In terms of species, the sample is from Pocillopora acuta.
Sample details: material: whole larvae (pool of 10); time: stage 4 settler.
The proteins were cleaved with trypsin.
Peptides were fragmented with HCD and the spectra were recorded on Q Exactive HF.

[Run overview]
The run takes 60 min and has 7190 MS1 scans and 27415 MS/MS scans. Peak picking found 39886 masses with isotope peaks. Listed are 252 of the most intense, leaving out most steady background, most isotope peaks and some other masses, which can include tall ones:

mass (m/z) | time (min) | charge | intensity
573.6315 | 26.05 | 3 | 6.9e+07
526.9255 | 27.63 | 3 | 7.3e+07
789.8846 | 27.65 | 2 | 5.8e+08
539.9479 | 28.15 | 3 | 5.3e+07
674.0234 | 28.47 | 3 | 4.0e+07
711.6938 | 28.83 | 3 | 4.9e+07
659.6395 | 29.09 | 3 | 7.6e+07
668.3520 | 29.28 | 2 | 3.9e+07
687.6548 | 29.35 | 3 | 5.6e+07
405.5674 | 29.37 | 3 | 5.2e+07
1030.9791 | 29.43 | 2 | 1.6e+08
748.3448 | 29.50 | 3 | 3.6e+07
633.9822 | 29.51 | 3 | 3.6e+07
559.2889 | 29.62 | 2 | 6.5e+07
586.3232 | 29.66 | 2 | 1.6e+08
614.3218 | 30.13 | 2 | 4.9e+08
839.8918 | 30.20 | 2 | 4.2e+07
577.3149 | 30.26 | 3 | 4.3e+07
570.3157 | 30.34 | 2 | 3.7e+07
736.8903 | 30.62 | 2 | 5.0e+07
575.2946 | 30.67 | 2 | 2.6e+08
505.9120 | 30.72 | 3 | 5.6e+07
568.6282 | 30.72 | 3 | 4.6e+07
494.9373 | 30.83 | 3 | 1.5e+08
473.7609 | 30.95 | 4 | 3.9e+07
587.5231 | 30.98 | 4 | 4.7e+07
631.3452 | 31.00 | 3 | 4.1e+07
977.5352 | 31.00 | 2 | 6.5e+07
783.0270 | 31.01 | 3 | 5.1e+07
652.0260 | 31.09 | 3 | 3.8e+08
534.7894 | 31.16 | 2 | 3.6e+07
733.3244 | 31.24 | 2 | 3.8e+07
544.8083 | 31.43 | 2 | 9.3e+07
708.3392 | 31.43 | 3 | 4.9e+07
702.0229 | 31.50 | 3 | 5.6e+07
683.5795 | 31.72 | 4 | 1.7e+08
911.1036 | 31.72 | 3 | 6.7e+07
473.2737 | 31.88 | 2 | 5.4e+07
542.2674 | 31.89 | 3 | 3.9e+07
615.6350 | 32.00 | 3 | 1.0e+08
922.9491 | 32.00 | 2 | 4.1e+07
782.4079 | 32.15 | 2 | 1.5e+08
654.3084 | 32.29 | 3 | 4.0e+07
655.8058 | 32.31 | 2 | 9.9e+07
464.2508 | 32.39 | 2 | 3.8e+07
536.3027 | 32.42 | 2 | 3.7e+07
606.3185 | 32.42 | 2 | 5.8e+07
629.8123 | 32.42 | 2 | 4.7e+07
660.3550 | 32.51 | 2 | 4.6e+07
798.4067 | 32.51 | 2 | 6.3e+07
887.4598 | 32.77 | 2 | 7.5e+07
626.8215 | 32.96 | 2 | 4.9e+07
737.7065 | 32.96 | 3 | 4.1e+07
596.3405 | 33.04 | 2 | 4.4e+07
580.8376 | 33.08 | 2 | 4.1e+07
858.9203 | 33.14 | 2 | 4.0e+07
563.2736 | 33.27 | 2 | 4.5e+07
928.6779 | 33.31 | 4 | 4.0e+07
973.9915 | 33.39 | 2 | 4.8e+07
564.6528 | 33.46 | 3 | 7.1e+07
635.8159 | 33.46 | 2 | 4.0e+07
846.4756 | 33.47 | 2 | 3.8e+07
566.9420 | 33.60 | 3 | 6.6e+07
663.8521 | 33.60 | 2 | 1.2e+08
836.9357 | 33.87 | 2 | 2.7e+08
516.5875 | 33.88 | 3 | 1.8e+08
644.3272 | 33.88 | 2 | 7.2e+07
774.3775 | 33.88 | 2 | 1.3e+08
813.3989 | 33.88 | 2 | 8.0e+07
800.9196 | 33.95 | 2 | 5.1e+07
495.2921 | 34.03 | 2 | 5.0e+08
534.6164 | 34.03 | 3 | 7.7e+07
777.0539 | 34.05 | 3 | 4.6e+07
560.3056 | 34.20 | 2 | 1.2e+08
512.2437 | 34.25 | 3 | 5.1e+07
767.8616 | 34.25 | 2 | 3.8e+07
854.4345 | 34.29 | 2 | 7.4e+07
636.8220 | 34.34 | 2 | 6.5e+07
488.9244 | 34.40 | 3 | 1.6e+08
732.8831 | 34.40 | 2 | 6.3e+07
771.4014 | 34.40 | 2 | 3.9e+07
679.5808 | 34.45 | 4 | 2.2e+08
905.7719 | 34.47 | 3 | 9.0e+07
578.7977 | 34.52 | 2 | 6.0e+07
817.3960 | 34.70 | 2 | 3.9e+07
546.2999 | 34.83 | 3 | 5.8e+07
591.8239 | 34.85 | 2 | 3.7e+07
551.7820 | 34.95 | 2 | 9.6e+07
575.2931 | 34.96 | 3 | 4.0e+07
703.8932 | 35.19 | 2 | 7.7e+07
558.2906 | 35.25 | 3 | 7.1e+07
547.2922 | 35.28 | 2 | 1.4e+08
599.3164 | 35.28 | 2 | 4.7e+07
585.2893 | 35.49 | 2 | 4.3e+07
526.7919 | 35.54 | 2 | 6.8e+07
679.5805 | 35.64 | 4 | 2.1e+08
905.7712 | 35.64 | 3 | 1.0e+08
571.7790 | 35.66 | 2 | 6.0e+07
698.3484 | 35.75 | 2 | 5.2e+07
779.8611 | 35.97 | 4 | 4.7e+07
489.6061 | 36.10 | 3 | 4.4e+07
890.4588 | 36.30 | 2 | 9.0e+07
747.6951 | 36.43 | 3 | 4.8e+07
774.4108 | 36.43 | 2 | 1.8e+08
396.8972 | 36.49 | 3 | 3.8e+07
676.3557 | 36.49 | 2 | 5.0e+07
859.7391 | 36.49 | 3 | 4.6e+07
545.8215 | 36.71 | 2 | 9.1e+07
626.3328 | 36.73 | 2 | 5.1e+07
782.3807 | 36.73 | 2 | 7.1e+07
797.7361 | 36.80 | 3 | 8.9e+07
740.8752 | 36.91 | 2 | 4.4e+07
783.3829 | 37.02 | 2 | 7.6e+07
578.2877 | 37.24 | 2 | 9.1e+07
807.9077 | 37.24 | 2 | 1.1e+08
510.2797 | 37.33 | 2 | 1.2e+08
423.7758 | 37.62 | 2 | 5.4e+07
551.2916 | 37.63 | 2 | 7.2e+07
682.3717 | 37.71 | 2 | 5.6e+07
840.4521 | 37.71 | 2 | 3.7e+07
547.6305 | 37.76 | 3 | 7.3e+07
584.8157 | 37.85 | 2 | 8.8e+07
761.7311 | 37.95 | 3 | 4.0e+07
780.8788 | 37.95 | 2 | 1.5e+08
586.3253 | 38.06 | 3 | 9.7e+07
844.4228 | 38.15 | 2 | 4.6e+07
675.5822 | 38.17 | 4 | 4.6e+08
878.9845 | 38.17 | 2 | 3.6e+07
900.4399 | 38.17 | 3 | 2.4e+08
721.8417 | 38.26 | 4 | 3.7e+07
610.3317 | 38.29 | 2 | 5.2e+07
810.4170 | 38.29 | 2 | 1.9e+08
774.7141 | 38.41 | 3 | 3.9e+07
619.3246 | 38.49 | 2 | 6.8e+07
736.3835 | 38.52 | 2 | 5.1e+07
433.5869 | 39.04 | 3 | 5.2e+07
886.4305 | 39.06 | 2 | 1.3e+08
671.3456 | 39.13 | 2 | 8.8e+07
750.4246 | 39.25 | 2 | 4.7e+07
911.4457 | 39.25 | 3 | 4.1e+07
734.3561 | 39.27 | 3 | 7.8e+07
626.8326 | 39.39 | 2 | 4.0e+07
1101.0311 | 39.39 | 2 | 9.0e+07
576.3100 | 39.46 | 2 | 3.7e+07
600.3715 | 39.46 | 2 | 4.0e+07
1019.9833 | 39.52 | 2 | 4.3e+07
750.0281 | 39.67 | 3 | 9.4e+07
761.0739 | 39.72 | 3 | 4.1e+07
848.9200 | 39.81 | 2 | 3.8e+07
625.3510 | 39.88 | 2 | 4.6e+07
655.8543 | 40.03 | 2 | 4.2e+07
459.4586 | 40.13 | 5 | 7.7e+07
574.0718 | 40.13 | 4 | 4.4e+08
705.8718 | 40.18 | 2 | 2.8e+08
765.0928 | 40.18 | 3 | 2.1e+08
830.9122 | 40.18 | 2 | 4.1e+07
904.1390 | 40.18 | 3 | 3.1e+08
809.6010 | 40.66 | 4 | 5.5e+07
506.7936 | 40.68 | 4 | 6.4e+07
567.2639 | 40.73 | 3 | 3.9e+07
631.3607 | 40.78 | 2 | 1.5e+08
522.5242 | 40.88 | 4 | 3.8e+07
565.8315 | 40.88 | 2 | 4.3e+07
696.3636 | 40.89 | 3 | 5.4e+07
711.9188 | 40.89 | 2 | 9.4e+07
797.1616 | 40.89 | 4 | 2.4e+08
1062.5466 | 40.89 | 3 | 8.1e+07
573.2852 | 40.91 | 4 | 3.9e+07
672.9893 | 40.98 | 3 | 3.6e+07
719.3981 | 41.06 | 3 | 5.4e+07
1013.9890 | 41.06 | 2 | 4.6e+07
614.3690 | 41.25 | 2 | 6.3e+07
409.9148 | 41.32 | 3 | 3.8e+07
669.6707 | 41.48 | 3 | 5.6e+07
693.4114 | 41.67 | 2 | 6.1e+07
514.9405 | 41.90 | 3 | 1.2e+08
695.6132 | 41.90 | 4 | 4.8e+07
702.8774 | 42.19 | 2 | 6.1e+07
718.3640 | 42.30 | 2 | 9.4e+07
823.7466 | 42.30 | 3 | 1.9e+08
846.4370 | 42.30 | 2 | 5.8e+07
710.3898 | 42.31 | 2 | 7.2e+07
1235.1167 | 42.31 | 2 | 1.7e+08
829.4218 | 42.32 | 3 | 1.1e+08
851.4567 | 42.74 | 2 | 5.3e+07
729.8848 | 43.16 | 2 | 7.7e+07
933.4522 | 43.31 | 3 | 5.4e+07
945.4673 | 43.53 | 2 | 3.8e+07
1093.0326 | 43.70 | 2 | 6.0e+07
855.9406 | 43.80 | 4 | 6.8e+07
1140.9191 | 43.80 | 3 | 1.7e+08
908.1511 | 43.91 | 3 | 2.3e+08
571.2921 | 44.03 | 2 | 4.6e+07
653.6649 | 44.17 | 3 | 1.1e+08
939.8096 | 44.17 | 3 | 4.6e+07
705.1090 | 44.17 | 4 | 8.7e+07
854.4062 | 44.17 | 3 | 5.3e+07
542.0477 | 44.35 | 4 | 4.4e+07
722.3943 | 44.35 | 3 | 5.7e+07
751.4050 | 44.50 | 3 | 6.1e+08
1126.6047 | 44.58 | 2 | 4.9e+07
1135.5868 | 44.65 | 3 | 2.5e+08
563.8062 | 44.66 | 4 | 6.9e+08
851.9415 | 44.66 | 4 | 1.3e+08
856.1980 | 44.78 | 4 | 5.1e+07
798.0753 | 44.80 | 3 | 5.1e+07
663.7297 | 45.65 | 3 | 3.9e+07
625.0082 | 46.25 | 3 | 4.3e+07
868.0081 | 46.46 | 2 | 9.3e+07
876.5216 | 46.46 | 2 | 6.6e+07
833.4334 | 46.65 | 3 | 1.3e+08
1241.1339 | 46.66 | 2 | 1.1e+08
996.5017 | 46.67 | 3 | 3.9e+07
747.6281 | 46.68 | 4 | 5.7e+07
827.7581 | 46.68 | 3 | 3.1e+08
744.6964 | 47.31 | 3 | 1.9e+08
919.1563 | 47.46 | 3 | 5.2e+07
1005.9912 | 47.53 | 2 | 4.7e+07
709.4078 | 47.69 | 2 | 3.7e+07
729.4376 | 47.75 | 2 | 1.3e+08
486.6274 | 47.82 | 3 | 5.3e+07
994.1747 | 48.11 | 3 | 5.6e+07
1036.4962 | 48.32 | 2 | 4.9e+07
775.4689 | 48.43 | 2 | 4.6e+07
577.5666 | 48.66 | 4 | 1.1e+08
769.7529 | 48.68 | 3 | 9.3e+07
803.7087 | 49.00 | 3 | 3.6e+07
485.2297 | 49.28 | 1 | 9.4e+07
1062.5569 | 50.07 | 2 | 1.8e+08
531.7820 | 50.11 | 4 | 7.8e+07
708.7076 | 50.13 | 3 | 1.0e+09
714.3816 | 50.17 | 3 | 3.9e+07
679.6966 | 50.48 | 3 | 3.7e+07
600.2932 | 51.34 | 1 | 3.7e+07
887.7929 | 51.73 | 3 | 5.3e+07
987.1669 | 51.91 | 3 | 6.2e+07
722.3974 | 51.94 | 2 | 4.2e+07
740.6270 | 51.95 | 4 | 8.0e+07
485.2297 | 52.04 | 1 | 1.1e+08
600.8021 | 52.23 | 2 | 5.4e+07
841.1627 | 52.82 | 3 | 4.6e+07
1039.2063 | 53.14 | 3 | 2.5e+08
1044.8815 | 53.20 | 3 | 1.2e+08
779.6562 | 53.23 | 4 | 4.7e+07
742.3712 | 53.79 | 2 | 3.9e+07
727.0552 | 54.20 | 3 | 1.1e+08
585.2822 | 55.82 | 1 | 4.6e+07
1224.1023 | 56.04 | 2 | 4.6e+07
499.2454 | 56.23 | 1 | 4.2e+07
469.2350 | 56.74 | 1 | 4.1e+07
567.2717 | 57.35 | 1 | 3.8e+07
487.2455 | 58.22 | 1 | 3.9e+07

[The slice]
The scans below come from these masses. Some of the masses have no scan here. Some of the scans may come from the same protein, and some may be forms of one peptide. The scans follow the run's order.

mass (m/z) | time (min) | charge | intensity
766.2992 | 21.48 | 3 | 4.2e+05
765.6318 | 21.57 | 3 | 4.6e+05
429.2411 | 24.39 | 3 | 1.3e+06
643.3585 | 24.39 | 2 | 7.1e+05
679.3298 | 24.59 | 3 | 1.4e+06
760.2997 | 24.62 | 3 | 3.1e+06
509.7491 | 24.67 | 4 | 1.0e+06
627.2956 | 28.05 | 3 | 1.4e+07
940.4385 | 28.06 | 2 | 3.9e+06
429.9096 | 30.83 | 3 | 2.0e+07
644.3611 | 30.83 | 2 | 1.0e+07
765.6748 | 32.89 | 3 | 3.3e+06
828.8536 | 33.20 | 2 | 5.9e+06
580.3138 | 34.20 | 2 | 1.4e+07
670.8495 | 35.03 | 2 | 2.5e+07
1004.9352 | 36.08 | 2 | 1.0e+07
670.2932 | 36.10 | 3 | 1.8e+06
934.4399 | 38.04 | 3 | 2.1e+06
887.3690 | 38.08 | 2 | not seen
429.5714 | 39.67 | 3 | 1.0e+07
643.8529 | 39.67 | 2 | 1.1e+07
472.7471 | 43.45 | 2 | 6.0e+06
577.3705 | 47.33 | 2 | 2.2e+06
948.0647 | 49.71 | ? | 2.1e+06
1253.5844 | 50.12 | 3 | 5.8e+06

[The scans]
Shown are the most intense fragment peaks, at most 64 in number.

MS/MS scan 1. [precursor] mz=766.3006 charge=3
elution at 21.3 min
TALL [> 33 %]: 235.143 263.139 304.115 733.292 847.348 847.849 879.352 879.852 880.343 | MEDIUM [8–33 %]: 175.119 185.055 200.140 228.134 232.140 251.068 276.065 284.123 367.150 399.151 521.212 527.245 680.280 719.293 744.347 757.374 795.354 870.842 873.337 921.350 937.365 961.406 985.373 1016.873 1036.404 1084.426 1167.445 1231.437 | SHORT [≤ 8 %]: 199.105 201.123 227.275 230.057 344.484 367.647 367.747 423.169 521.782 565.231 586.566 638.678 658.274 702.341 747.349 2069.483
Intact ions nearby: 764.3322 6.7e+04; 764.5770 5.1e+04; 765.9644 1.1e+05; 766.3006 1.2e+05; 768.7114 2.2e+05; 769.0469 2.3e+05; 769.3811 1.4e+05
What each peak is:
175.119: y(1)
232.140: y(2)
521.212: y(4)
733.292: y(6)
367.150: y(6)++
921.350: y(8)
1084.426: y(9)
1231.437: y(10)
680.280: y(11)++
879.352: y(15)++
1016.873: y(17)++
263.139: b(2)
423.169: b(3)
847.348: y(15)-CH4SO++
870.842: y(15)-NH3++
235.143: a(2)
284.123: internal PGE
399.151: internal DPGE
527.245: internal PGEDK
847.849: y(15)-CH4SO++ isotope
879.852: y(15)++ isotope
Potential peptides:
* YVC[+57.0215]DPGEDKM[+15.9949]YGMPDC[+57.0215]EGR at M+2	80%
* YVC[+57.0215]DPGEDKMYGM[+15.9949]PDC[+57.0215]EGR at M+2	15%
The peaks do not settle the modification site.
Source protein: P-type domain-containing protein (PMEA_00008508, A0AAU9WMZ0, Pocillopora meandrina)

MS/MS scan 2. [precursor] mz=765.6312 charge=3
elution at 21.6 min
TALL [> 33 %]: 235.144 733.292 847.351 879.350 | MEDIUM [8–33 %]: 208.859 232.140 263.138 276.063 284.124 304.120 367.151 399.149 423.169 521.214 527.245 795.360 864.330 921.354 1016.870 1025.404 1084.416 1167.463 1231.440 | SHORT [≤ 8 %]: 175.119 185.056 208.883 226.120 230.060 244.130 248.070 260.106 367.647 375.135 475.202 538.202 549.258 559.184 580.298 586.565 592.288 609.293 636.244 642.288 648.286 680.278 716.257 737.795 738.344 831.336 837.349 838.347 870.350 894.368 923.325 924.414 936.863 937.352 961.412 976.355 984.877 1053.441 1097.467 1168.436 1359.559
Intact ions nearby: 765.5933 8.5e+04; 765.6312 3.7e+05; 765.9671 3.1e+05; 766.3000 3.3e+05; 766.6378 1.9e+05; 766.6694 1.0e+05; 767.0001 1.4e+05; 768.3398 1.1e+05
What each peak is:
175.119: y(1)
232.140: y(2)
521.214: y(4)
636.244: y(5)
733.292: y(6)
367.151: y(6)++
864.330: y(7)
921.354: y(8)
1084.416: y(9)
1359.559: y(11)
680.278: y(11)++
737.795: y(12)++
879.350: y(15)++
936.863: y(16)++
1016.870: y(17)++
263.138: b(2)
423.169: b(3)
538.202: b(4)
847.351: y(15)-CH4SO++
870.350: y(15)-H2O++
984.877: y(17)-CH4SO++
235.144: a(2)
244.130: internal DK
248.070: internal C[+57.0215]D-CO
260.106: internal VC[+57.0215]
276.063: internal C[+57.0215]D
284.124: internal PGE
375.135: internal VC[+57.0215]D
399.149: internal DPGE
527.245: internal PGEDK
559.184: internal PDC[+57.0215]EG
Potential peptides:
* YVC[+57.0215]DPGEDKM[+15.9949]YGMPDC[+57.0215]EGR	99%
Source protein: P-type domain-containing protein (PMEA_00008508, A0AAU9WMZ0, Pocillopora meandrina)

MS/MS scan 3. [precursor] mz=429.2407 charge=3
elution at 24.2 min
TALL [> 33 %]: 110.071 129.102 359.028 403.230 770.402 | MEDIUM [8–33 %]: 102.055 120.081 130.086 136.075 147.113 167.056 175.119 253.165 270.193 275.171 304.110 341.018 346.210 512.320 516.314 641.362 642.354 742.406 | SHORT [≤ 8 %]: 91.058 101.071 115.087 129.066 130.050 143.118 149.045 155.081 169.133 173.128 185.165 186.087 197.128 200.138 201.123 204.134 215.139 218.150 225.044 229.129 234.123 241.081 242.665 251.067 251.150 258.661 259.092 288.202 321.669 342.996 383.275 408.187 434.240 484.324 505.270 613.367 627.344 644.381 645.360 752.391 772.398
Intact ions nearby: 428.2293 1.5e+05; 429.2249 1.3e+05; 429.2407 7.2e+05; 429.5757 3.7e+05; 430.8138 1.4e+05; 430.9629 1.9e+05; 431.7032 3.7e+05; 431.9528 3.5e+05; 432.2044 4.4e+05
What each peak is:
175.119: y(1)
403.230: y(3)
516.314: y(4)
258.661: y(4)++
645.360: y(5)
270.193: b(2)
383.275: b(3)
512.320: b(4)
641.362: b(5)
770.402: b(6)
627.344: y(5)-H2O
253.165: b(2)-NH3
752.391: b(6)-H2O
484.324: a(4)
613.367: a(5)
742.406: a(6)
102.055: imm(E)
Potential peptides:
* IRLEEELVER	99%
Source protein: Uncharacterized protein (pdam_00014135, A0A3M6UM90, Pocillopora damicornis)

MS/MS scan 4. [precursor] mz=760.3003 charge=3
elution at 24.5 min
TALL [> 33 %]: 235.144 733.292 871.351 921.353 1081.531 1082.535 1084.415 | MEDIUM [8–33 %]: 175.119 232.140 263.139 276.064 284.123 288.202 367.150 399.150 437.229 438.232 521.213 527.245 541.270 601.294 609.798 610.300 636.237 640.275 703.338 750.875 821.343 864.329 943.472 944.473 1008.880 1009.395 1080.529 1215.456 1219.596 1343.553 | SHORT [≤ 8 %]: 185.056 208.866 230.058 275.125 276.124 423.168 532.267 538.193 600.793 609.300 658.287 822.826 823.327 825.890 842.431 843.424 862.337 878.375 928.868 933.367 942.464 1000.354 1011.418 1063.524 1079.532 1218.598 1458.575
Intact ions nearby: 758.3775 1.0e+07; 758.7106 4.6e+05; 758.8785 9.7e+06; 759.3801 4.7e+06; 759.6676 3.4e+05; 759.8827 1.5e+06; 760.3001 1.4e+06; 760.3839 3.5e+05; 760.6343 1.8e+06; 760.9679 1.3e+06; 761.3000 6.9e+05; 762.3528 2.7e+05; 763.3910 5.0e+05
Compared with scan 2, this peptide measures about 15.99 Da lighter. The peaks in common include scan 2's y(2), y(4), y(5), y(6), y(6)++, y(7), y(8) and y(9). Shifted by that mass, divided by the ion's charge: scan 2's y(11) to 1343.553, y(15)++ to 871.351, y(16)++ to 928.868, y(17)++ to 1008.880.
What each peak is:
175.119: y(1)
232.140: y(2)
521.213: y(4)
636.237: y(5)
733.292: y(6)
367.150: y(6)++
864.329: y(7)
921.353: y(8)
1084.415: y(9)
1215.456: y(10)
1343.553: y(11)
1458.575: y(12)
822.826: y(14)++
871.351: y(15)++
928.868: y(16)++
1008.880: y(17)++
263.139: b(2)
423.168: b(3)
538.193: b(4)
235.144: a(2)
276.064: internal C[+57.0215]D
284.123: internal PGE
399.150: internal DPGE
527.245: internal PGEDK
658.287: internal PGEDKM
823.327: y(14)++ isotope
Potential peptides:
* YVC[+57.0215]DPGEDKMYGMPDC[+57.0215]EGR	99%
Source protein: P-type domain-containing protein (PMEA_00008508, A0AAU9WMZ0, Pocillopora meandrina)

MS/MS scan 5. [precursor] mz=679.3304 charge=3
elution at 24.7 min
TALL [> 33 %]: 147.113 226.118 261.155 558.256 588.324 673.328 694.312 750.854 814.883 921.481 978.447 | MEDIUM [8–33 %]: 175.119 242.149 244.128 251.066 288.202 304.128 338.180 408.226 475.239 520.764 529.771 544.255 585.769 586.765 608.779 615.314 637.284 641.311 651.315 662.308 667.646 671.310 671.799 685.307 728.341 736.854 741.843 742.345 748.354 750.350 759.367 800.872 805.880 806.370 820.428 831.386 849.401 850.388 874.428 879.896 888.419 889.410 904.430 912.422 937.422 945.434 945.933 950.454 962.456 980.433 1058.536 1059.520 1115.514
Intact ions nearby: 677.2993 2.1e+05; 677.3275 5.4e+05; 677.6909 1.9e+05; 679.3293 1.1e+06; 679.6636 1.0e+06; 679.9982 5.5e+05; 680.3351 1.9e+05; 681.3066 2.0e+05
What each peak is:
147.113: y(1)
261.155: y(2)
408.226: y(3)
820.428: y(7)
921.481: y(8)
1058.536: y(9)
529.771: y(9)++
475.239: b(4)
588.324: b(5)
748.354: b(6)
849.401: b(7)
978.447: b(8)
1115.514: b(9)
558.256: b(9)++
608.779: b(10)++
637.284: b(11)++
694.312: b(12)++
750.854: b(13)++
814.883: b(14)++
888.419: b(15)++
945.434: b(16)++
244.128: y(2)-NH3
520.764: y(9)-H2O++
800.872: y(14)-H2O++
831.386: b(7)-H2O
685.307: b(12)-H2O++
741.843: b(13)-H2O++
742.345: b(13)-NH3++
805.880: b(14)-H2O++
806.370: b(14)-NH3++
879.896: b(15)-NH3++
950.454: a(8)
673.328: parent-H2O+++
242.149: internal LQ
945.933: b(16)++ isotope
Potential peptides:
* RNFGLC[+57.0215]TEHTGNLQFNK	99%
Source protein: SUEL-type lectin domain-containing protein (pdam_00018895, A0A3M6UBL7, Pocillopora damicornis)

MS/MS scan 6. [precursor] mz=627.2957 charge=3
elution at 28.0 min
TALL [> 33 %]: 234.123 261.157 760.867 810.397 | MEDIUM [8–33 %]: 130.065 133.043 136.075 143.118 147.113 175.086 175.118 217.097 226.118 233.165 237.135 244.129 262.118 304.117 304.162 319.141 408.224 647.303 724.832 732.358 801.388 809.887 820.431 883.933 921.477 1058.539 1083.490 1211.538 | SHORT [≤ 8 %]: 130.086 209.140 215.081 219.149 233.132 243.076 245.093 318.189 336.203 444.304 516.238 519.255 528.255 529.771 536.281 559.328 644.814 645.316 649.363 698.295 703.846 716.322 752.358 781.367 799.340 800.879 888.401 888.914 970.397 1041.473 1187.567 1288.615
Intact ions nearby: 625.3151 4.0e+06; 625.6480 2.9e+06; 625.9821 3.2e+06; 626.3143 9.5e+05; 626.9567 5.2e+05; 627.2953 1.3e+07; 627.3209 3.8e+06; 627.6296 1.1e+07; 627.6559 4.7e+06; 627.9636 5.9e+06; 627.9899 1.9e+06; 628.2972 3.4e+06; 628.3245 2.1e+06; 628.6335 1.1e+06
Compared with scan 5, the neutral mass is about 156.10 Da lighter. The peaks in common include scan 5's y(1), y(2), y(3), y(7), y(8), y(9) and y(9)++. Moved by the same mass: that scan's b(4) to 319.141 (b(3) here).
What each peak is:
147.113: y(1)
261.157: y(2)
408.224: y(3)
536.281: y(4)
649.363: y(5)
820.431: y(7)
921.477: y(8)
1058.539: y(9)
529.771: y(9)++
1187.567: y(10)
1288.615: y(11)
644.814: y(11)++
724.832: y(12)++
781.367: y(13)++
809.887: y(14)++
262.118: b(2)
319.141: b(3)
130.086: y(1)-NH3
244.129: y(2)-NH3
519.255: y(4)-NH3
716.322: y(12)-NH3++
800.879: y(14)-H2O++
245.093: b(2)-NH3
234.123: a(2)
133.043: imm(C(cam))
645.316: y(11)++ isotope
Potential peptides:
* NFGLC[+57.0215]TEHTGNLQFNK	99%
Source protein: SUEL-type lectin domain-containing protein (pdam_00018895, A0A3M6UBL7, Pocillopora damicornis)

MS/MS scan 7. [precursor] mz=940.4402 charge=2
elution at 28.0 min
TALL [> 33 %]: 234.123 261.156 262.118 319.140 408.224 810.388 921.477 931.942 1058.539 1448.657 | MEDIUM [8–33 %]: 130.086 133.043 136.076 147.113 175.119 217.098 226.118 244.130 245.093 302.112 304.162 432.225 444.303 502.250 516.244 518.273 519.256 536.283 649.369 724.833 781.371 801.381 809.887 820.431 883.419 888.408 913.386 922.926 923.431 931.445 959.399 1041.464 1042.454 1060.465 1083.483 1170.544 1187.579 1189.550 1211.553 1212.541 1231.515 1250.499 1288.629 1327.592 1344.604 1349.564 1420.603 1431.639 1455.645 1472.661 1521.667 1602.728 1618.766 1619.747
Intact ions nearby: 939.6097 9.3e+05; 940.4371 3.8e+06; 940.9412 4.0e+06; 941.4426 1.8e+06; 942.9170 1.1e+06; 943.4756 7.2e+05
Same neutral mass as scan 6, in a different charge state and at about the same time. The peaks in common include scan 6's y(7), y(8), y(9), y(10), y(11), y(12)++, y(13)++ and y(14)++.
What each peak is:
147.113: y(1)
261.156: y(2)
408.224: y(3)
536.283: y(4)
649.369: y(5)
820.431: y(7)
921.477: y(8)
1058.539: y(9)
1187.579: y(10)
1288.629: y(11)
1448.657: y(12)
724.833: y(12)++
781.371: y(13)++
1618.766: y(14)
809.887: y(14)++
883.419: y(15)++
262.118: b(2)
319.140: b(3)
432.225: b(4)
959.399: b(8)
1231.515: b(11)
1344.604: b(12)
1472.661: b(13)
130.086: y(1)-NH3
244.130: y(2)-NH3
518.273: y(4)-H2O
519.256: y(4)-NH3
1170.544: y(10)-NH3
1431.639: y(12)-NH3
245.093: b(2)-NH3
302.112: b(3)-NH3
1455.645: b(13)-NH3
234.123: a(2)
133.043: imm(C(cam))
810.388: y(14)++ isotope
Potential peptides:
* NFGLC[+57.0215]TEHTGNLQFNK	99%
Source protein: SUEL-type lectin domain-containing protein (pdam_00018895, A0A3M6UBL7, Pocillopora damicornis)

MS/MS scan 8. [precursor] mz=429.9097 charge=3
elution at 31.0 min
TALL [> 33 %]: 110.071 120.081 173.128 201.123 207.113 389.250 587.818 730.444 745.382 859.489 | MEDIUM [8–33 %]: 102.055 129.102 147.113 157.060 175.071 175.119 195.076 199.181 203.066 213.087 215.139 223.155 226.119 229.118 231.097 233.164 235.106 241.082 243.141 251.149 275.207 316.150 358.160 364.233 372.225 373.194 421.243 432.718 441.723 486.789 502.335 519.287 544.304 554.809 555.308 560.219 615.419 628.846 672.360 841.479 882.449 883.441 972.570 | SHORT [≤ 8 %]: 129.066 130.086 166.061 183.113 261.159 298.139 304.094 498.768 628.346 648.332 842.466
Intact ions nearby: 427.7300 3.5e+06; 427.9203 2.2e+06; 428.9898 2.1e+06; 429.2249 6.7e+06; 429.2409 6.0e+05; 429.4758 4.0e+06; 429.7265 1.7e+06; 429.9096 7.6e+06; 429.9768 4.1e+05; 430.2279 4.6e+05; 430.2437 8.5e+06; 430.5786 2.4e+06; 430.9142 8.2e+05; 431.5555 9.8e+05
What each peak is:
147.113: y(1)
275.207: y(2)
389.250: y(3)
502.335: y(4)
615.419: y(5)
730.444: y(6)
859.489: y(7)
972.570: y(8)
486.789: y(8)++
544.304: y(9)++
587.818: y(10)++
201.123: b(2)
316.150: b(3)
129.102: y(1)-H2O
130.086: y(1)-NH3
372.225: y(3)-NH3
841.479: y(7)-H2O
842.466: y(7)-NH3
421.243: y(7)-H2O++
183.113: b(2)-H2O
298.139: b(3)-H2O
173.128: a(2)
175.071: internal SD-CO
203.066: internal SD
229.118: internal DL
358.160: internal DLE
102.055: imm(E)
Potential peptides:
* LSDLEDLINKK	99%
Source protein: TLDc domain-containing protein (pdam_00023883, A0A3M6TH16, Pocillopora damicornis)

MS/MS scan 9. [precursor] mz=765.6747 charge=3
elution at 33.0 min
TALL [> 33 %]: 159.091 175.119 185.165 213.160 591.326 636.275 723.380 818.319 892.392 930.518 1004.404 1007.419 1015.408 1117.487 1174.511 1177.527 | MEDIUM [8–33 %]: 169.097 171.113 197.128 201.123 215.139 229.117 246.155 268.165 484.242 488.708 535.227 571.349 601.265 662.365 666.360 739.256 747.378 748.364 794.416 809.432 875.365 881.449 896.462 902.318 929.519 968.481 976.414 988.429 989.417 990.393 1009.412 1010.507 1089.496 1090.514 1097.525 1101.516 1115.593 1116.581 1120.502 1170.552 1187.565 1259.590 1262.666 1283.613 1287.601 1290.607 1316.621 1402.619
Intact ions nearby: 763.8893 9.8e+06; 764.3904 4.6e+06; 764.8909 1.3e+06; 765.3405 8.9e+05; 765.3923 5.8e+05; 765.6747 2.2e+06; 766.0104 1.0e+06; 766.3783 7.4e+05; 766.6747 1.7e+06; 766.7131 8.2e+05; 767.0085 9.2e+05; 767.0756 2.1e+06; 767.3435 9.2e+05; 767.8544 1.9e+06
What each peak is:
175.119: y(1)
246.155: y(2)
535.227: y(4)
636.275: y(5)
892.392: y(7)
1007.419: y(8)
1120.502: y(9)
1177.527: y(10)
1290.607: y(11)
601.265: b(4)
818.319: b(6)
1004.404: b(7)
1117.487: b(8)
1174.511: b(9)
1287.601: b(10)
1402.619: b(11)
875.365: y(7)-NH3
989.417: y(8)-H2O
990.393: y(8)-NH3
1089.496: a(8)
1259.590: a(10)
171.113: internal LG
201.123: internal ID-CO
229.117: internal ID
159.091: imm(W)
Potential peptides:
* ERWEC[+57.0215]GWLGIDQQTC[+57.0215]EAR at M+1	98%
Source protein: P-type domain-containing protein (PMEA_00008508, A0AAU9WMZ0, Pocillopora meandrina)

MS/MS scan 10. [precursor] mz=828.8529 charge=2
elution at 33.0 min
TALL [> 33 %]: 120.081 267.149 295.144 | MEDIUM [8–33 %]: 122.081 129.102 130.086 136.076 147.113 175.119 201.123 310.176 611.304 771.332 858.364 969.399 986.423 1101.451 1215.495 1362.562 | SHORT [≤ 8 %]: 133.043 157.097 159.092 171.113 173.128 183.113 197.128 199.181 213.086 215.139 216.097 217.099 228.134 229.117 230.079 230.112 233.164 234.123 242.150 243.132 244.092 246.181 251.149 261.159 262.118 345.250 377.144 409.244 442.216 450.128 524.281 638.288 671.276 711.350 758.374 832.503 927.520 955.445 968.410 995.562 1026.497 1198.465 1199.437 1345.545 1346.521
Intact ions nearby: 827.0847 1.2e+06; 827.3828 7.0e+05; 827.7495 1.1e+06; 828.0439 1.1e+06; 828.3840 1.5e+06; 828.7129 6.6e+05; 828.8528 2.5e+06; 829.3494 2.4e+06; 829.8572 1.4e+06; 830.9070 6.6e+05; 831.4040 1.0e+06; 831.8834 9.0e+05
What each peak is:
147.113: y(1)
310.176: y(2)
409.244: y(3)
611.304: y(5)
771.332: y(6)
858.364: y(7)
986.423: y(8)
1101.451: y(9)
1215.495: y(10)
1362.562: y(11)
295.144: b(2)
442.216: b(3)
671.276: b(5)
129.102: y(1)-H2O
130.086: y(1)-NH3
968.410: y(8)-H2O
969.399: y(8)-NH3
1198.465: y(10)-NH3
1345.545: y(11)-NH3
267.149: a(2)
216.097: internal QS
230.079: internal ND
234.123: internal FN-CO
244.092: internal DQ
262.118: internal FN
377.144: internal FND
450.128: internal SC[+57.0215]SD
120.081: imm(F)
133.043: imm(C(cam))
136.076: imm(Y)
Potential peptides:
* FFFNDQSC[+57.0215]SDVYK	99%
Source protein: SUEL-type lectin domain-containing protein (pdam_00018895, A0A3M6UBL7, Pocillopora damicornis)

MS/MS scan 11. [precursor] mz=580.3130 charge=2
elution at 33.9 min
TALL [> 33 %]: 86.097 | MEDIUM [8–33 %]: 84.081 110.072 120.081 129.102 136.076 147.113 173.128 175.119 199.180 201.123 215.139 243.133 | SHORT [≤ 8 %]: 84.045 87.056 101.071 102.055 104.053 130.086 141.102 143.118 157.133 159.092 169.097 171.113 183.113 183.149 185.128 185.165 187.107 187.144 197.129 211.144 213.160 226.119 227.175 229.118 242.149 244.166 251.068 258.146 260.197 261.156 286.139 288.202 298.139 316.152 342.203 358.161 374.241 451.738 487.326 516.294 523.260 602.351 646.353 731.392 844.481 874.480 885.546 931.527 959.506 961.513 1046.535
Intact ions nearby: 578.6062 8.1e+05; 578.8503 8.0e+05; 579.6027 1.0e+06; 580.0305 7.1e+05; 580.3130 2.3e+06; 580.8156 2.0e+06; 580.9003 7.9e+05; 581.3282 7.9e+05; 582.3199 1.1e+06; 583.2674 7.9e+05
Compared with scan 8, the neutral mass is about 128.10 Da lighter. Shared peaks include scan 8's b(2), b(3) and y(1). Moved by the same mass: that scan's y(3) to 261.156 (y(2) here), y(4) to 374.241 (y(3) here), y(5) to 487.326 (y(4) here), y(6) to 602.351 (y(5) here), y(7) to 731.392 (y(6) here).
What each peak is:
147.113: y(1)
261.156: y(2)
374.241: y(3)
487.326: y(4)
602.351: y(5)
731.392: y(6)
844.481: y(7)
959.506: y(8)
1046.535: y(9)
201.123: b(2)
316.152: b(3)
129.102: y(1)-H2O
130.086: y(1)-NH3
183.113: b(2)-H2O
298.139: b(3)-H2O
173.128: a(2)
199.180: internal LI-CO
215.139: internal LE-CO
227.175: internal LI
229.118: internal DL
243.133: internal LE
342.203: internal DLI
358.161: internal DLE
84.045: imm(E-H2O)
84.081: imm(K-NH3)
86.097: imm(L/I)
87.056: imm(N)
102.055: imm(E)
Potential peptides:
* LSDLEDLINK	99%
Source protein: TLDc domain-containing protein (pdam_00023883, A0A3M6TH16, Pocillopora damicornis)

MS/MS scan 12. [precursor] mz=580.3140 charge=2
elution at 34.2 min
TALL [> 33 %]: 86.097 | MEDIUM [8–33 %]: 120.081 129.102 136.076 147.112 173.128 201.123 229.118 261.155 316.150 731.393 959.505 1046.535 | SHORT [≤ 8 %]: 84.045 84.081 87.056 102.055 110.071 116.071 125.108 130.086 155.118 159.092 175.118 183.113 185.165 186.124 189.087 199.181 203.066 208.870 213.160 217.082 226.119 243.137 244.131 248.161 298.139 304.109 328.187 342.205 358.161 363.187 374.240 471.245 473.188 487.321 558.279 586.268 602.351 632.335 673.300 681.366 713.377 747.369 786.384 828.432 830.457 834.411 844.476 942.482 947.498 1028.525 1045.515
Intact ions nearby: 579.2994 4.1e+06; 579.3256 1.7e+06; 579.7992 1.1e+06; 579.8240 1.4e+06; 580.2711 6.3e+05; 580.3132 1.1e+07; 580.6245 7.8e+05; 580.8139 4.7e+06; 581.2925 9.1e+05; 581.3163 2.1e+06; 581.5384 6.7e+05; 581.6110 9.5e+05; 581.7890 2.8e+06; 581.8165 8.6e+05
Same precursor as scan 11 and at about the same time. Recurring here: that scan's y(2), y(3), y(4), y(5), y(6), y(7), y(8) and y(9).
What each peak is:
147.112: y(1)
261.155: y(2)
374.240: y(3)
487.321: y(4)
602.351: y(5)
731.393: y(6)
844.476: y(7)
959.505: y(8)
1046.535: y(9)
201.123: b(2)
316.150: b(3)
558.279: b(5)
673.300: b(6)
786.384: b(7)
129.102: y(1)-H2O
130.086: y(1)-NH3
244.131: y(2)-NH3
713.377: y(6)-H2O
942.482: y(8)-NH3
471.245: y(8)-H2O++
1028.525: y(9)-H2O
183.113: b(2)-H2O
298.139: b(3)-H2O
173.128: a(2)
203.066: internal SD
229.118: internal DL
358.161: internal DLE
473.188: internal DLED
84.045: imm(E-H2O)
84.081: imm(K-NH3)
86.097: imm(L/I)
87.056: imm(N)
102.055: imm(E)
Potential peptides:
* LSDLEDLINK	99%
Source protein: TLDc domain-containing protein (pdam_00023883, A0A3M6TH16, Pocillopora damicornis)

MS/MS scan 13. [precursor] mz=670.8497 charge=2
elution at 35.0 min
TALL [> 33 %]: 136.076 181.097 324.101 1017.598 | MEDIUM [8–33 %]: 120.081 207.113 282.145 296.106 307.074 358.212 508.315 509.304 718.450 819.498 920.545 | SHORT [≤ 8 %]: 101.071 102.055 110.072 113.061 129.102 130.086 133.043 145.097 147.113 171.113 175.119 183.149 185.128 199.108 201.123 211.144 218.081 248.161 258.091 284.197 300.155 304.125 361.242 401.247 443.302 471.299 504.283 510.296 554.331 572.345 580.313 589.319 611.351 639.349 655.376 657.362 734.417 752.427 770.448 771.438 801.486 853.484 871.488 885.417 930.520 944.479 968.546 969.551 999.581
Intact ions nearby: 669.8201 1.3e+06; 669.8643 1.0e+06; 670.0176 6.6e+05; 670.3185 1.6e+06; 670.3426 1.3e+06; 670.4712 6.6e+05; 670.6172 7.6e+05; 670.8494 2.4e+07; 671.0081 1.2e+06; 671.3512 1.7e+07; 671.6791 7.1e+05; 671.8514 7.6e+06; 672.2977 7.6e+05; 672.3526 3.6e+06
What each peak is:
147.113: y(1)
248.161: y(2)
361.242: y(3)
508.315: y(4)
718.450: y(6)
819.498: y(7)
920.545: y(8)
1017.598: y(9)
509.304: y(9)++
589.319: y(10)++
324.101: b(2)
129.102: y(1)-H2O
130.086: y(1)-NH3
801.486: y(7)-H2O
401.247: y(7)-H2O++
999.581: y(9)-H2O
580.313: y(10)-H2O++
296.106: a(2)
171.113: internal PT-CO
181.097: internal PT-H2O
183.149: internal PL-CO
199.108: internal PT
211.144: internal PL
258.091: internal C[+57.0215]P
282.145: internal PTT-H2O
300.155: internal PTT
358.212: internal PLF
471.299: internal PLFL
510.296: internal PTTPL
572.345: internal PLFLT
657.362: internal PTTPLF
120.081: imm(F)
133.043: imm(C(cam))
136.076: imm(Y)
Potential peptides:
* YC[+57.0215]PTTPLFLTK	99%
Source protein: SUEL-type lectin domain-containing protein (pdam_00018895, A0A3M6UBL7, Pocillopora damicornis)

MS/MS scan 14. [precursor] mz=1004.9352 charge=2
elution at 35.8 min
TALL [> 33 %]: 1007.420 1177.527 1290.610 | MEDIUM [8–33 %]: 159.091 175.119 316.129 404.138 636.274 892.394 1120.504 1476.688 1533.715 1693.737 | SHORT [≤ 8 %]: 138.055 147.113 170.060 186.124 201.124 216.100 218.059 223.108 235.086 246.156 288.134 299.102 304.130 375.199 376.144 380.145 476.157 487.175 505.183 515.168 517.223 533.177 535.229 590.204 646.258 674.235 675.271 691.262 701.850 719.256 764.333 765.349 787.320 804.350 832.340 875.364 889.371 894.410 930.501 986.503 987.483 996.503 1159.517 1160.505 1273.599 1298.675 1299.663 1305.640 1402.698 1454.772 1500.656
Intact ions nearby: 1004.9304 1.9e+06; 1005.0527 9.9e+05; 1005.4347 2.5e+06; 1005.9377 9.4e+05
What each peak is:
175.119: y(1)
246.156: y(2)
375.199: y(3)
535.229: y(4)
636.274: y(5)
764.333: y(6)
892.394: y(7)
1007.420: y(8)
1120.504: y(9)
1177.527: y(10)
1290.610: y(11)
1476.688: y(12)
1533.715: y(13)
1693.737: y(14)
316.129: b(2)
476.157: b(3)
533.177: b(4)
719.256: b(5)
832.340: b(6)
889.371: b(7)
517.223: y(4)-H2O
875.364: y(7)-NH3
1159.517: y(10)-H2O
1160.505: y(10)-NH3
515.168: b(4)-H2O
288.134: a(2)
505.183: a(4)
691.262: a(5)
804.350: a(6)
218.059: internal C[+57.0215]G
404.138: internal C[+57.0215]GW
159.091: imm(W)
Potential peptides:
* WEC[+57.0215]GWLGIDQQTC[+57.0215]EAR	99%
Source protein: P-type domain-containing protein (PMEA_00008508, A0AAU9WMZ0, Pocillopora meandrina)

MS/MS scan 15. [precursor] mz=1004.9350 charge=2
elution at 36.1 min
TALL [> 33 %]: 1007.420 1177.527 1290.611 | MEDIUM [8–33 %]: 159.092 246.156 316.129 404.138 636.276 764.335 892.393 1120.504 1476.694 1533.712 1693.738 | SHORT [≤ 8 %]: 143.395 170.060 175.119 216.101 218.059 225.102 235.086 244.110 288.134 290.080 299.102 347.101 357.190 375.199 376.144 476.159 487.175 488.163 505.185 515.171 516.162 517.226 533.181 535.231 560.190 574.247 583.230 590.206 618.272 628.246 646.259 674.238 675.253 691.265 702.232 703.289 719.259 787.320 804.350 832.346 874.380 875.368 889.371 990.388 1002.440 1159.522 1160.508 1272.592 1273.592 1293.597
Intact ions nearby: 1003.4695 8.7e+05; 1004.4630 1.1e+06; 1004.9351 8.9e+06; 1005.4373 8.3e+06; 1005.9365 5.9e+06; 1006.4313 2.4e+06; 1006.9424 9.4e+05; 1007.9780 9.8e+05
The same precursor as scan 14 and at about the same time. Shared peaks include scan 14's y(7), y(8), y(9), y(10), y(11), y(12), y(13) and y(14).
What each peak is:
175.119: y(1)
246.156: y(2)
375.199: y(3)
535.231: y(4)
636.276: y(5)
764.335: y(6)
892.393: y(7)
1007.420: y(8)
1120.504: y(9)
1177.527: y(10)
1290.611: y(11)
1476.694: y(12)
1533.712: y(13)
1693.738: y(14)
316.129: b(2)
476.159: b(3)
533.181: b(4)
719.259: b(5)
832.346: b(6)
889.371: b(7)
357.190: y(3)-H2O
618.272: y(5)-H2O
874.380: y(7)-H2O
875.368: y(7)-NH3
990.388: y(8)-NH3
1159.522: y(10)-H2O
1160.508: y(10)-NH3
1272.592: y(11)-H2O
1273.592: y(11)-NH3
515.171: b(4)-H2O
288.134: a(2)
505.185: a(4)
691.265: a(5)
804.350: a(6)
218.059: internal C[+57.0215]G
244.110: internal GW
290.080: internal EC[+57.0215]
347.101: internal EC[+57.0215]G
404.138: internal C[+57.0215]GW
517.226: internal C[+57.0215]GWL
159.092: imm(W)
Potential peptides:
* WEC[+57.0215]GWLGIDQQTC[+57.0215]EAR	99%
Source protein: P-type domain-containing protein (PMEA_00008508, A0AAU9WMZ0, Pocillopora meandrina)

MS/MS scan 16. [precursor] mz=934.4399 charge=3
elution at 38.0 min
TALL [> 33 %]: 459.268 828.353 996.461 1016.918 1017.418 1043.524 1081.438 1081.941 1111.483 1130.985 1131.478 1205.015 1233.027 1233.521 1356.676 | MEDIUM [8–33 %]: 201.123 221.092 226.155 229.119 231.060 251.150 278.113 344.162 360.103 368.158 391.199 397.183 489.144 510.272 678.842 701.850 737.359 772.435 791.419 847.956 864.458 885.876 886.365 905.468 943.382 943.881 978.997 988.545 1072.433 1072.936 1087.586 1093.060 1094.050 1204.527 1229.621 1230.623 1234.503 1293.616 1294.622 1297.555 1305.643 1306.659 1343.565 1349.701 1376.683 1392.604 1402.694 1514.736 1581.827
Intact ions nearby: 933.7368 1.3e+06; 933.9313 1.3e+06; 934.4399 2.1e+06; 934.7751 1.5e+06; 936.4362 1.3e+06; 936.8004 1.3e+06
What each peak is:
772.435: y(6)
1087.586: y(9)
1356.676: y(12)
678.842: y(12)++
1581.827: y(14)
791.419: y(14)++
847.956: y(15)++
905.468: y(16)++
978.997: y(17)++
1043.524: y(18)++
1093.060: y(19)++
231.060: b(2)
360.103: b(3)
489.144: b(4)
Potential peptides:
* DDEEQVEFDLPKPGDTVDQQLLDR	99%
Source protein: SUEL-type lectin domain-containing protein (pdam_00018895, A0A3M6UBL7, Pocillopora damicornis)

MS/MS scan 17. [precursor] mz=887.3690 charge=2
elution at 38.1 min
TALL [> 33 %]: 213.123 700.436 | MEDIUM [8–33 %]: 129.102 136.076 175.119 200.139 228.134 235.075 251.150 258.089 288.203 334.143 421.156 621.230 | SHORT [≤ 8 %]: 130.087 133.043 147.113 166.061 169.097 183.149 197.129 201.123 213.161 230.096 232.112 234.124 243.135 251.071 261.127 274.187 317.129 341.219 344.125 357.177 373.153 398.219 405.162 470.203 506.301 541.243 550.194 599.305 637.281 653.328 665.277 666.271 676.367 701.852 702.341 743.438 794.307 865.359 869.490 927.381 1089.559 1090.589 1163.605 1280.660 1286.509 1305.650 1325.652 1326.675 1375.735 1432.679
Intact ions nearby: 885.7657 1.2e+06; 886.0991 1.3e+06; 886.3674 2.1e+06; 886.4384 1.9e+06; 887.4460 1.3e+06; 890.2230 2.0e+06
What each peak is: nothing assigned
Potential peptides: unidentified

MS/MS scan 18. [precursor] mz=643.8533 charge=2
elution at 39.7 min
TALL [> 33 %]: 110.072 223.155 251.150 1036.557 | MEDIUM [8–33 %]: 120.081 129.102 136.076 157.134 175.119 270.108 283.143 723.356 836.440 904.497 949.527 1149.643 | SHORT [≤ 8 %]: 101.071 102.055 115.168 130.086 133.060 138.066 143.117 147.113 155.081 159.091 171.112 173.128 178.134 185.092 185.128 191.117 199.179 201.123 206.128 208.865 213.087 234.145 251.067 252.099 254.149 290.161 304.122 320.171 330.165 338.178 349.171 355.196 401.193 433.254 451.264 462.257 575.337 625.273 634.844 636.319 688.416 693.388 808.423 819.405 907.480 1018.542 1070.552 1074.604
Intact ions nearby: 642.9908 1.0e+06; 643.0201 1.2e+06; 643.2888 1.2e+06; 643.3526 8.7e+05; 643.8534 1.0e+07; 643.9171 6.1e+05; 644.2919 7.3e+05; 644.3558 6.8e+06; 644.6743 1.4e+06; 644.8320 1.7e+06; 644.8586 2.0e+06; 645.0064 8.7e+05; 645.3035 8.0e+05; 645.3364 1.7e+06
What each peak is:
175.119: y(1)
636.319: y(5)
723.356: y(6)
836.440: y(7)
949.527: y(8)
1036.557: y(9)
1149.643: y(10)
251.150: b(2)
338.178: b(3)
451.264: b(4)
401.193: y(3)-NH3
819.405: y(7)-NH3
1018.542: y(9)-H2O
320.171: b(3)-H2O
433.254: b(4)-H2O
223.155: a(2)
634.844: parent-H2O++
173.128: internal IS-CO
201.123: internal IS
110.072: imm(H)
120.081: imm(F)
159.091: imm(W)
Potential peptides:
* HISIISAFWGR	99%
Source protein: SUEL-type lectin domain-containing protein (pdam_00018895, A0A3M6UBL7, Pocillopora damicornis)

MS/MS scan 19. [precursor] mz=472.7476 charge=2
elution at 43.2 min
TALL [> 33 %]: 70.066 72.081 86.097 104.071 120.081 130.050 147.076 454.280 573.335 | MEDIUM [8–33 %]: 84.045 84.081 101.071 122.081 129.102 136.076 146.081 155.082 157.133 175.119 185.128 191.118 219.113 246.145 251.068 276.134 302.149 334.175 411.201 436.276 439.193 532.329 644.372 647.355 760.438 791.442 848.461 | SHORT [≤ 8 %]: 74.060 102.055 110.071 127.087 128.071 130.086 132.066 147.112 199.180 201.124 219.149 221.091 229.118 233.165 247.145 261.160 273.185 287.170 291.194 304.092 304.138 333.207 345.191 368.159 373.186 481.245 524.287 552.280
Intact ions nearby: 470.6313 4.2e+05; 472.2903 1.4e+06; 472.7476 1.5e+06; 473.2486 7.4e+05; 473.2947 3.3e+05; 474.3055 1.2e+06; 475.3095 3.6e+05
What each peak is:
147.076: y(1)
246.145: y(2)
219.113: b(2)
276.134: b(3)
439.193: b(4)
552.280: b(5)
130.050: y(1)-NH3
229.118: y(2)-NH3
191.118: a(2)
411.201: a(4)
524.287: a(5)
219.149: internal FV-CO
221.091: internal GY
233.165: internal IF-CO
247.145: internal FV
261.160: internal IF
334.175: internal GYI
368.159: internal FGY
481.245: internal FGYI
72.081: imm(V)
84.045: imm(Q-NH3)
86.097: imm(L/I)
101.071: imm(Q)
120.081: imm(F)
136.076: imm(Y)
Potential peptides:
* AFGYIFVQ	99%
Source protein: TLDc domain-containing protein (pdam_00023883, A0A3M6TH16, Pocillopora damicornis)

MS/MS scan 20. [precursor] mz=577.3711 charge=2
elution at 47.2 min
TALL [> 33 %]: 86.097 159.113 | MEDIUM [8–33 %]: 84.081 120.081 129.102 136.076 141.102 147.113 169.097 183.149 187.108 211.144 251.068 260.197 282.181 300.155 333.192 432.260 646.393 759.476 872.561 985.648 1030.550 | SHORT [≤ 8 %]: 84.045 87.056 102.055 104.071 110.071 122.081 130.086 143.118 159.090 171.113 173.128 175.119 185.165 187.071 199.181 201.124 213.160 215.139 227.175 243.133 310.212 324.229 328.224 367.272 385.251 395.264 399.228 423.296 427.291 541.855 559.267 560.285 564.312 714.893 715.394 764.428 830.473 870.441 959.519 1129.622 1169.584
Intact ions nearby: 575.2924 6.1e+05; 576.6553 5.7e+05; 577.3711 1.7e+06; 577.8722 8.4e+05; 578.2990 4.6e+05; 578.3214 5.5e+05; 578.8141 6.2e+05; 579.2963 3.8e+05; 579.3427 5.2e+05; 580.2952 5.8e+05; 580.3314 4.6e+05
What each peak is:
147.113: y(1)
333.192: y(2)
432.260: y(3)
646.393: y(5)
759.476: y(6)
872.561: y(7)
985.648: y(8)
541.855: y(9)++
169.097: b(2)
282.181: b(3)
395.264: b(4)
129.102: y(1)-H2O
130.086: y(1)-NH3
141.102: a(2)
367.272: a(4)
183.149: internal PI-CO
185.165: internal IV-CO
199.181: internal II-CO
211.144: internal PI
213.160: internal IV
215.139: internal LT
227.175: internal II
310.212: internal ILT-H2O
324.229: internal PII
328.224: internal ILT
427.291: internal LTIV
84.081: imm(K-NH3)
86.097: imm(L/I)
159.090: imm(W)
Potential peptides:
* APIILTIVWK	99%
Source protein: AIMP2 thioredoxin-like domain-containing protein (pdam_00009347, A0A3M6ULZ2, Pocillopora damicornis)

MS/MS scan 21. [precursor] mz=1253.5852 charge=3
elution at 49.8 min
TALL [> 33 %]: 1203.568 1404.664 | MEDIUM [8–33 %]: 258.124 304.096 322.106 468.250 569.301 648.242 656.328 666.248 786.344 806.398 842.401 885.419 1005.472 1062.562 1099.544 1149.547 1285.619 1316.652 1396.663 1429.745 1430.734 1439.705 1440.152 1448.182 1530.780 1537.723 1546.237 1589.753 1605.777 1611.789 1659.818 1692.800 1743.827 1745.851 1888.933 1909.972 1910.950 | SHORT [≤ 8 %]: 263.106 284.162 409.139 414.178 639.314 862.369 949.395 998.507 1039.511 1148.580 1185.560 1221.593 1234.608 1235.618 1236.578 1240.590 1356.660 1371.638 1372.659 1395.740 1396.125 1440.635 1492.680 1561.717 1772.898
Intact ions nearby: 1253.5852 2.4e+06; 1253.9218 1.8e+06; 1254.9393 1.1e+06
What each peak is:
468.250: y(4)
569.301: y(5)
656.328: y(6)
842.401: y(7)
1005.472: y(8)
1203.568: y(10)
1316.652: y(11)
1429.745: y(12)
1530.780: y(13)
1659.818: y(14)
1772.898: y(15)
1909.972: y(16)
1148.580: y(20)++
1234.608: y(22)++
1404.664: y(25)++
1448.182: y(26)++
1185.560: y(10)-H2O
284.162: internal VSP
Potential peptides:
* VWSSMSSVSPENGDTGLDHLETLLPTYWSTSFSK	90%
Source protein: a variant or close relative of TLDc domain-containing protein (pdam_00023883, A0A3M6TH16, Pocillopora damicornis)

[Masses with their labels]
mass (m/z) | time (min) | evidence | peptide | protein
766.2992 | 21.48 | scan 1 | YVC[+57.0215]DPGEDKM[+15.9949]YGMPDC[+57.0215]EGR at M+2 (site uncertain) | P-type domain-containing protein (A0AAU9WMZ0)
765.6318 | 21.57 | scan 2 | YVC[+57.0215]DPGEDKM[+15.9949]YGMPDC[+57.0215]EGR | P-type domain-containing protein (A0AAU9WMZ0)
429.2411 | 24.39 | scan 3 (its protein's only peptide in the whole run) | IRLEEELVER | Uncharacterized protein (A0A3M6UM90) (rests on one peptide)
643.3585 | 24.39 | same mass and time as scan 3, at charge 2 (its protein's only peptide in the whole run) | IRLEEELVER | Uncharacterized protein (A0A3M6UM90) (rests on one peptide)
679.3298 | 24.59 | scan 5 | RNFGLC[+57.0215]TEHTGNLQFNK | SUEL-type lectin domain-containing protein (A0A3M6UBL7)
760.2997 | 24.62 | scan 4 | YVC[+57.0215]DPGEDKMYGMPDC[+57.0215]EGR | P-type domain-containing protein (A0AAU9WMZ0)
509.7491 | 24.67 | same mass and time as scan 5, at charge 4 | RNFGLC[+57.0215]TEHTGNLQFNK | SUEL-type lectin domain-containing protein (A0A3M6UBL7)
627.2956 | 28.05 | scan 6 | NFGLC[+57.0215]TEHTGNLQFNK | SUEL-type lectin domain-containing protein (A0A3M6UBL7)
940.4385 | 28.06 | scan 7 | NFGLC[+57.0215]TEHTGNLQFNK | SUEL-type lectin domain-containing protein (A0A3M6UBL7)
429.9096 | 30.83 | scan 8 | LSDLEDLINKK | TLDc domain-containing protein (A0A3M6TH16)
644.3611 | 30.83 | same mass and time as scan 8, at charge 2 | LSDLEDLINKK | TLDc domain-containing protein (A0A3M6TH16)
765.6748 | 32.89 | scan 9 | ERWEC[+57.0215]GWLGIDQQTC[+57.0215]EAR at M+1 | P-type domain-containing protein (A0AAU9WMZ0)
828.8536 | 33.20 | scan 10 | FFFNDQSC[+57.0215]SDVYK | SUEL-type lectin domain-containing protein (A0A3M6UBL7)
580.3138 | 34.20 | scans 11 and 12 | LSDLEDLINK | TLDc domain-containing protein (A0A3M6TH16)
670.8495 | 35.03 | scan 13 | YC[+57.0215]PTTPLFLTK | SUEL-type lectin domain-containing protein (A0A3M6UBL7)
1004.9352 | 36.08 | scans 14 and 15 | WEC[+57.0215]GWLGIDQQTC[+57.0215]EAR | P-type domain-containing protein (A0AAU9WMZ0)
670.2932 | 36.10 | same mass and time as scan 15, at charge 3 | WEC[+57.0215]GWLGIDQQTC[+57.0215]EAR | P-type domain-containing protein (A0AAU9WMZ0)
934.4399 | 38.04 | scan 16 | DDEEQVEFDLPKPGDTVDQQLLDR | SUEL-type lectin domain-containing protein (A0A3M6UBL7)
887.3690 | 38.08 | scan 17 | unassigned | -
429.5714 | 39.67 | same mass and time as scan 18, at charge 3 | HISIISAFWGR | SUEL-type lectin domain-containing protein (A0A3M6UBL7)
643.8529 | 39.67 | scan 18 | HISIISAFWGR | SUEL-type lectin domain-containing protein (A0A3M6UBL7)
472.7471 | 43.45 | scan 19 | AFGYIFVQ | TLDc domain-containing protein (A0A3M6TH16)
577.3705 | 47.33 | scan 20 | APIILTIVWK | AIMP2 thioredoxin-like domain-containing protein (A0A3M6ULZ2)
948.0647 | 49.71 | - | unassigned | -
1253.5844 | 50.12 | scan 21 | VWSSMSSVSPENGDTGLDHLETLLPTYWSTSFSK | a variant or close relative of TLDc domain-containing protein (A0A3M6TH16)

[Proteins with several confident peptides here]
- Scans 1, 2, 4, 9, 14 and 15: 3 peptides of P-type domain-containing protein (PMEA_00008508, A0AAU9WMZ0, Pocillopora meandrina). These scans cover residues 28-45 and 132-150 of its 159 residues.
- Scans 5, 6, 7, 10, 13, 16 and 18: 6 peptides of SUEL-type lectin domain-containing protein (pdam_00018895, A0A3M6UBL7, Pocillopora damicornis). These scans cover residues 183-221, 239-251 and 1734-1757 of its 2021 residues.
- Scans 8, 11, 12, 19 and 21: 4 peptides of TLDc domain-containing protein (pdam_00023883, A0A3M6TH16, Pocillopora damicornis) or of its close relatives.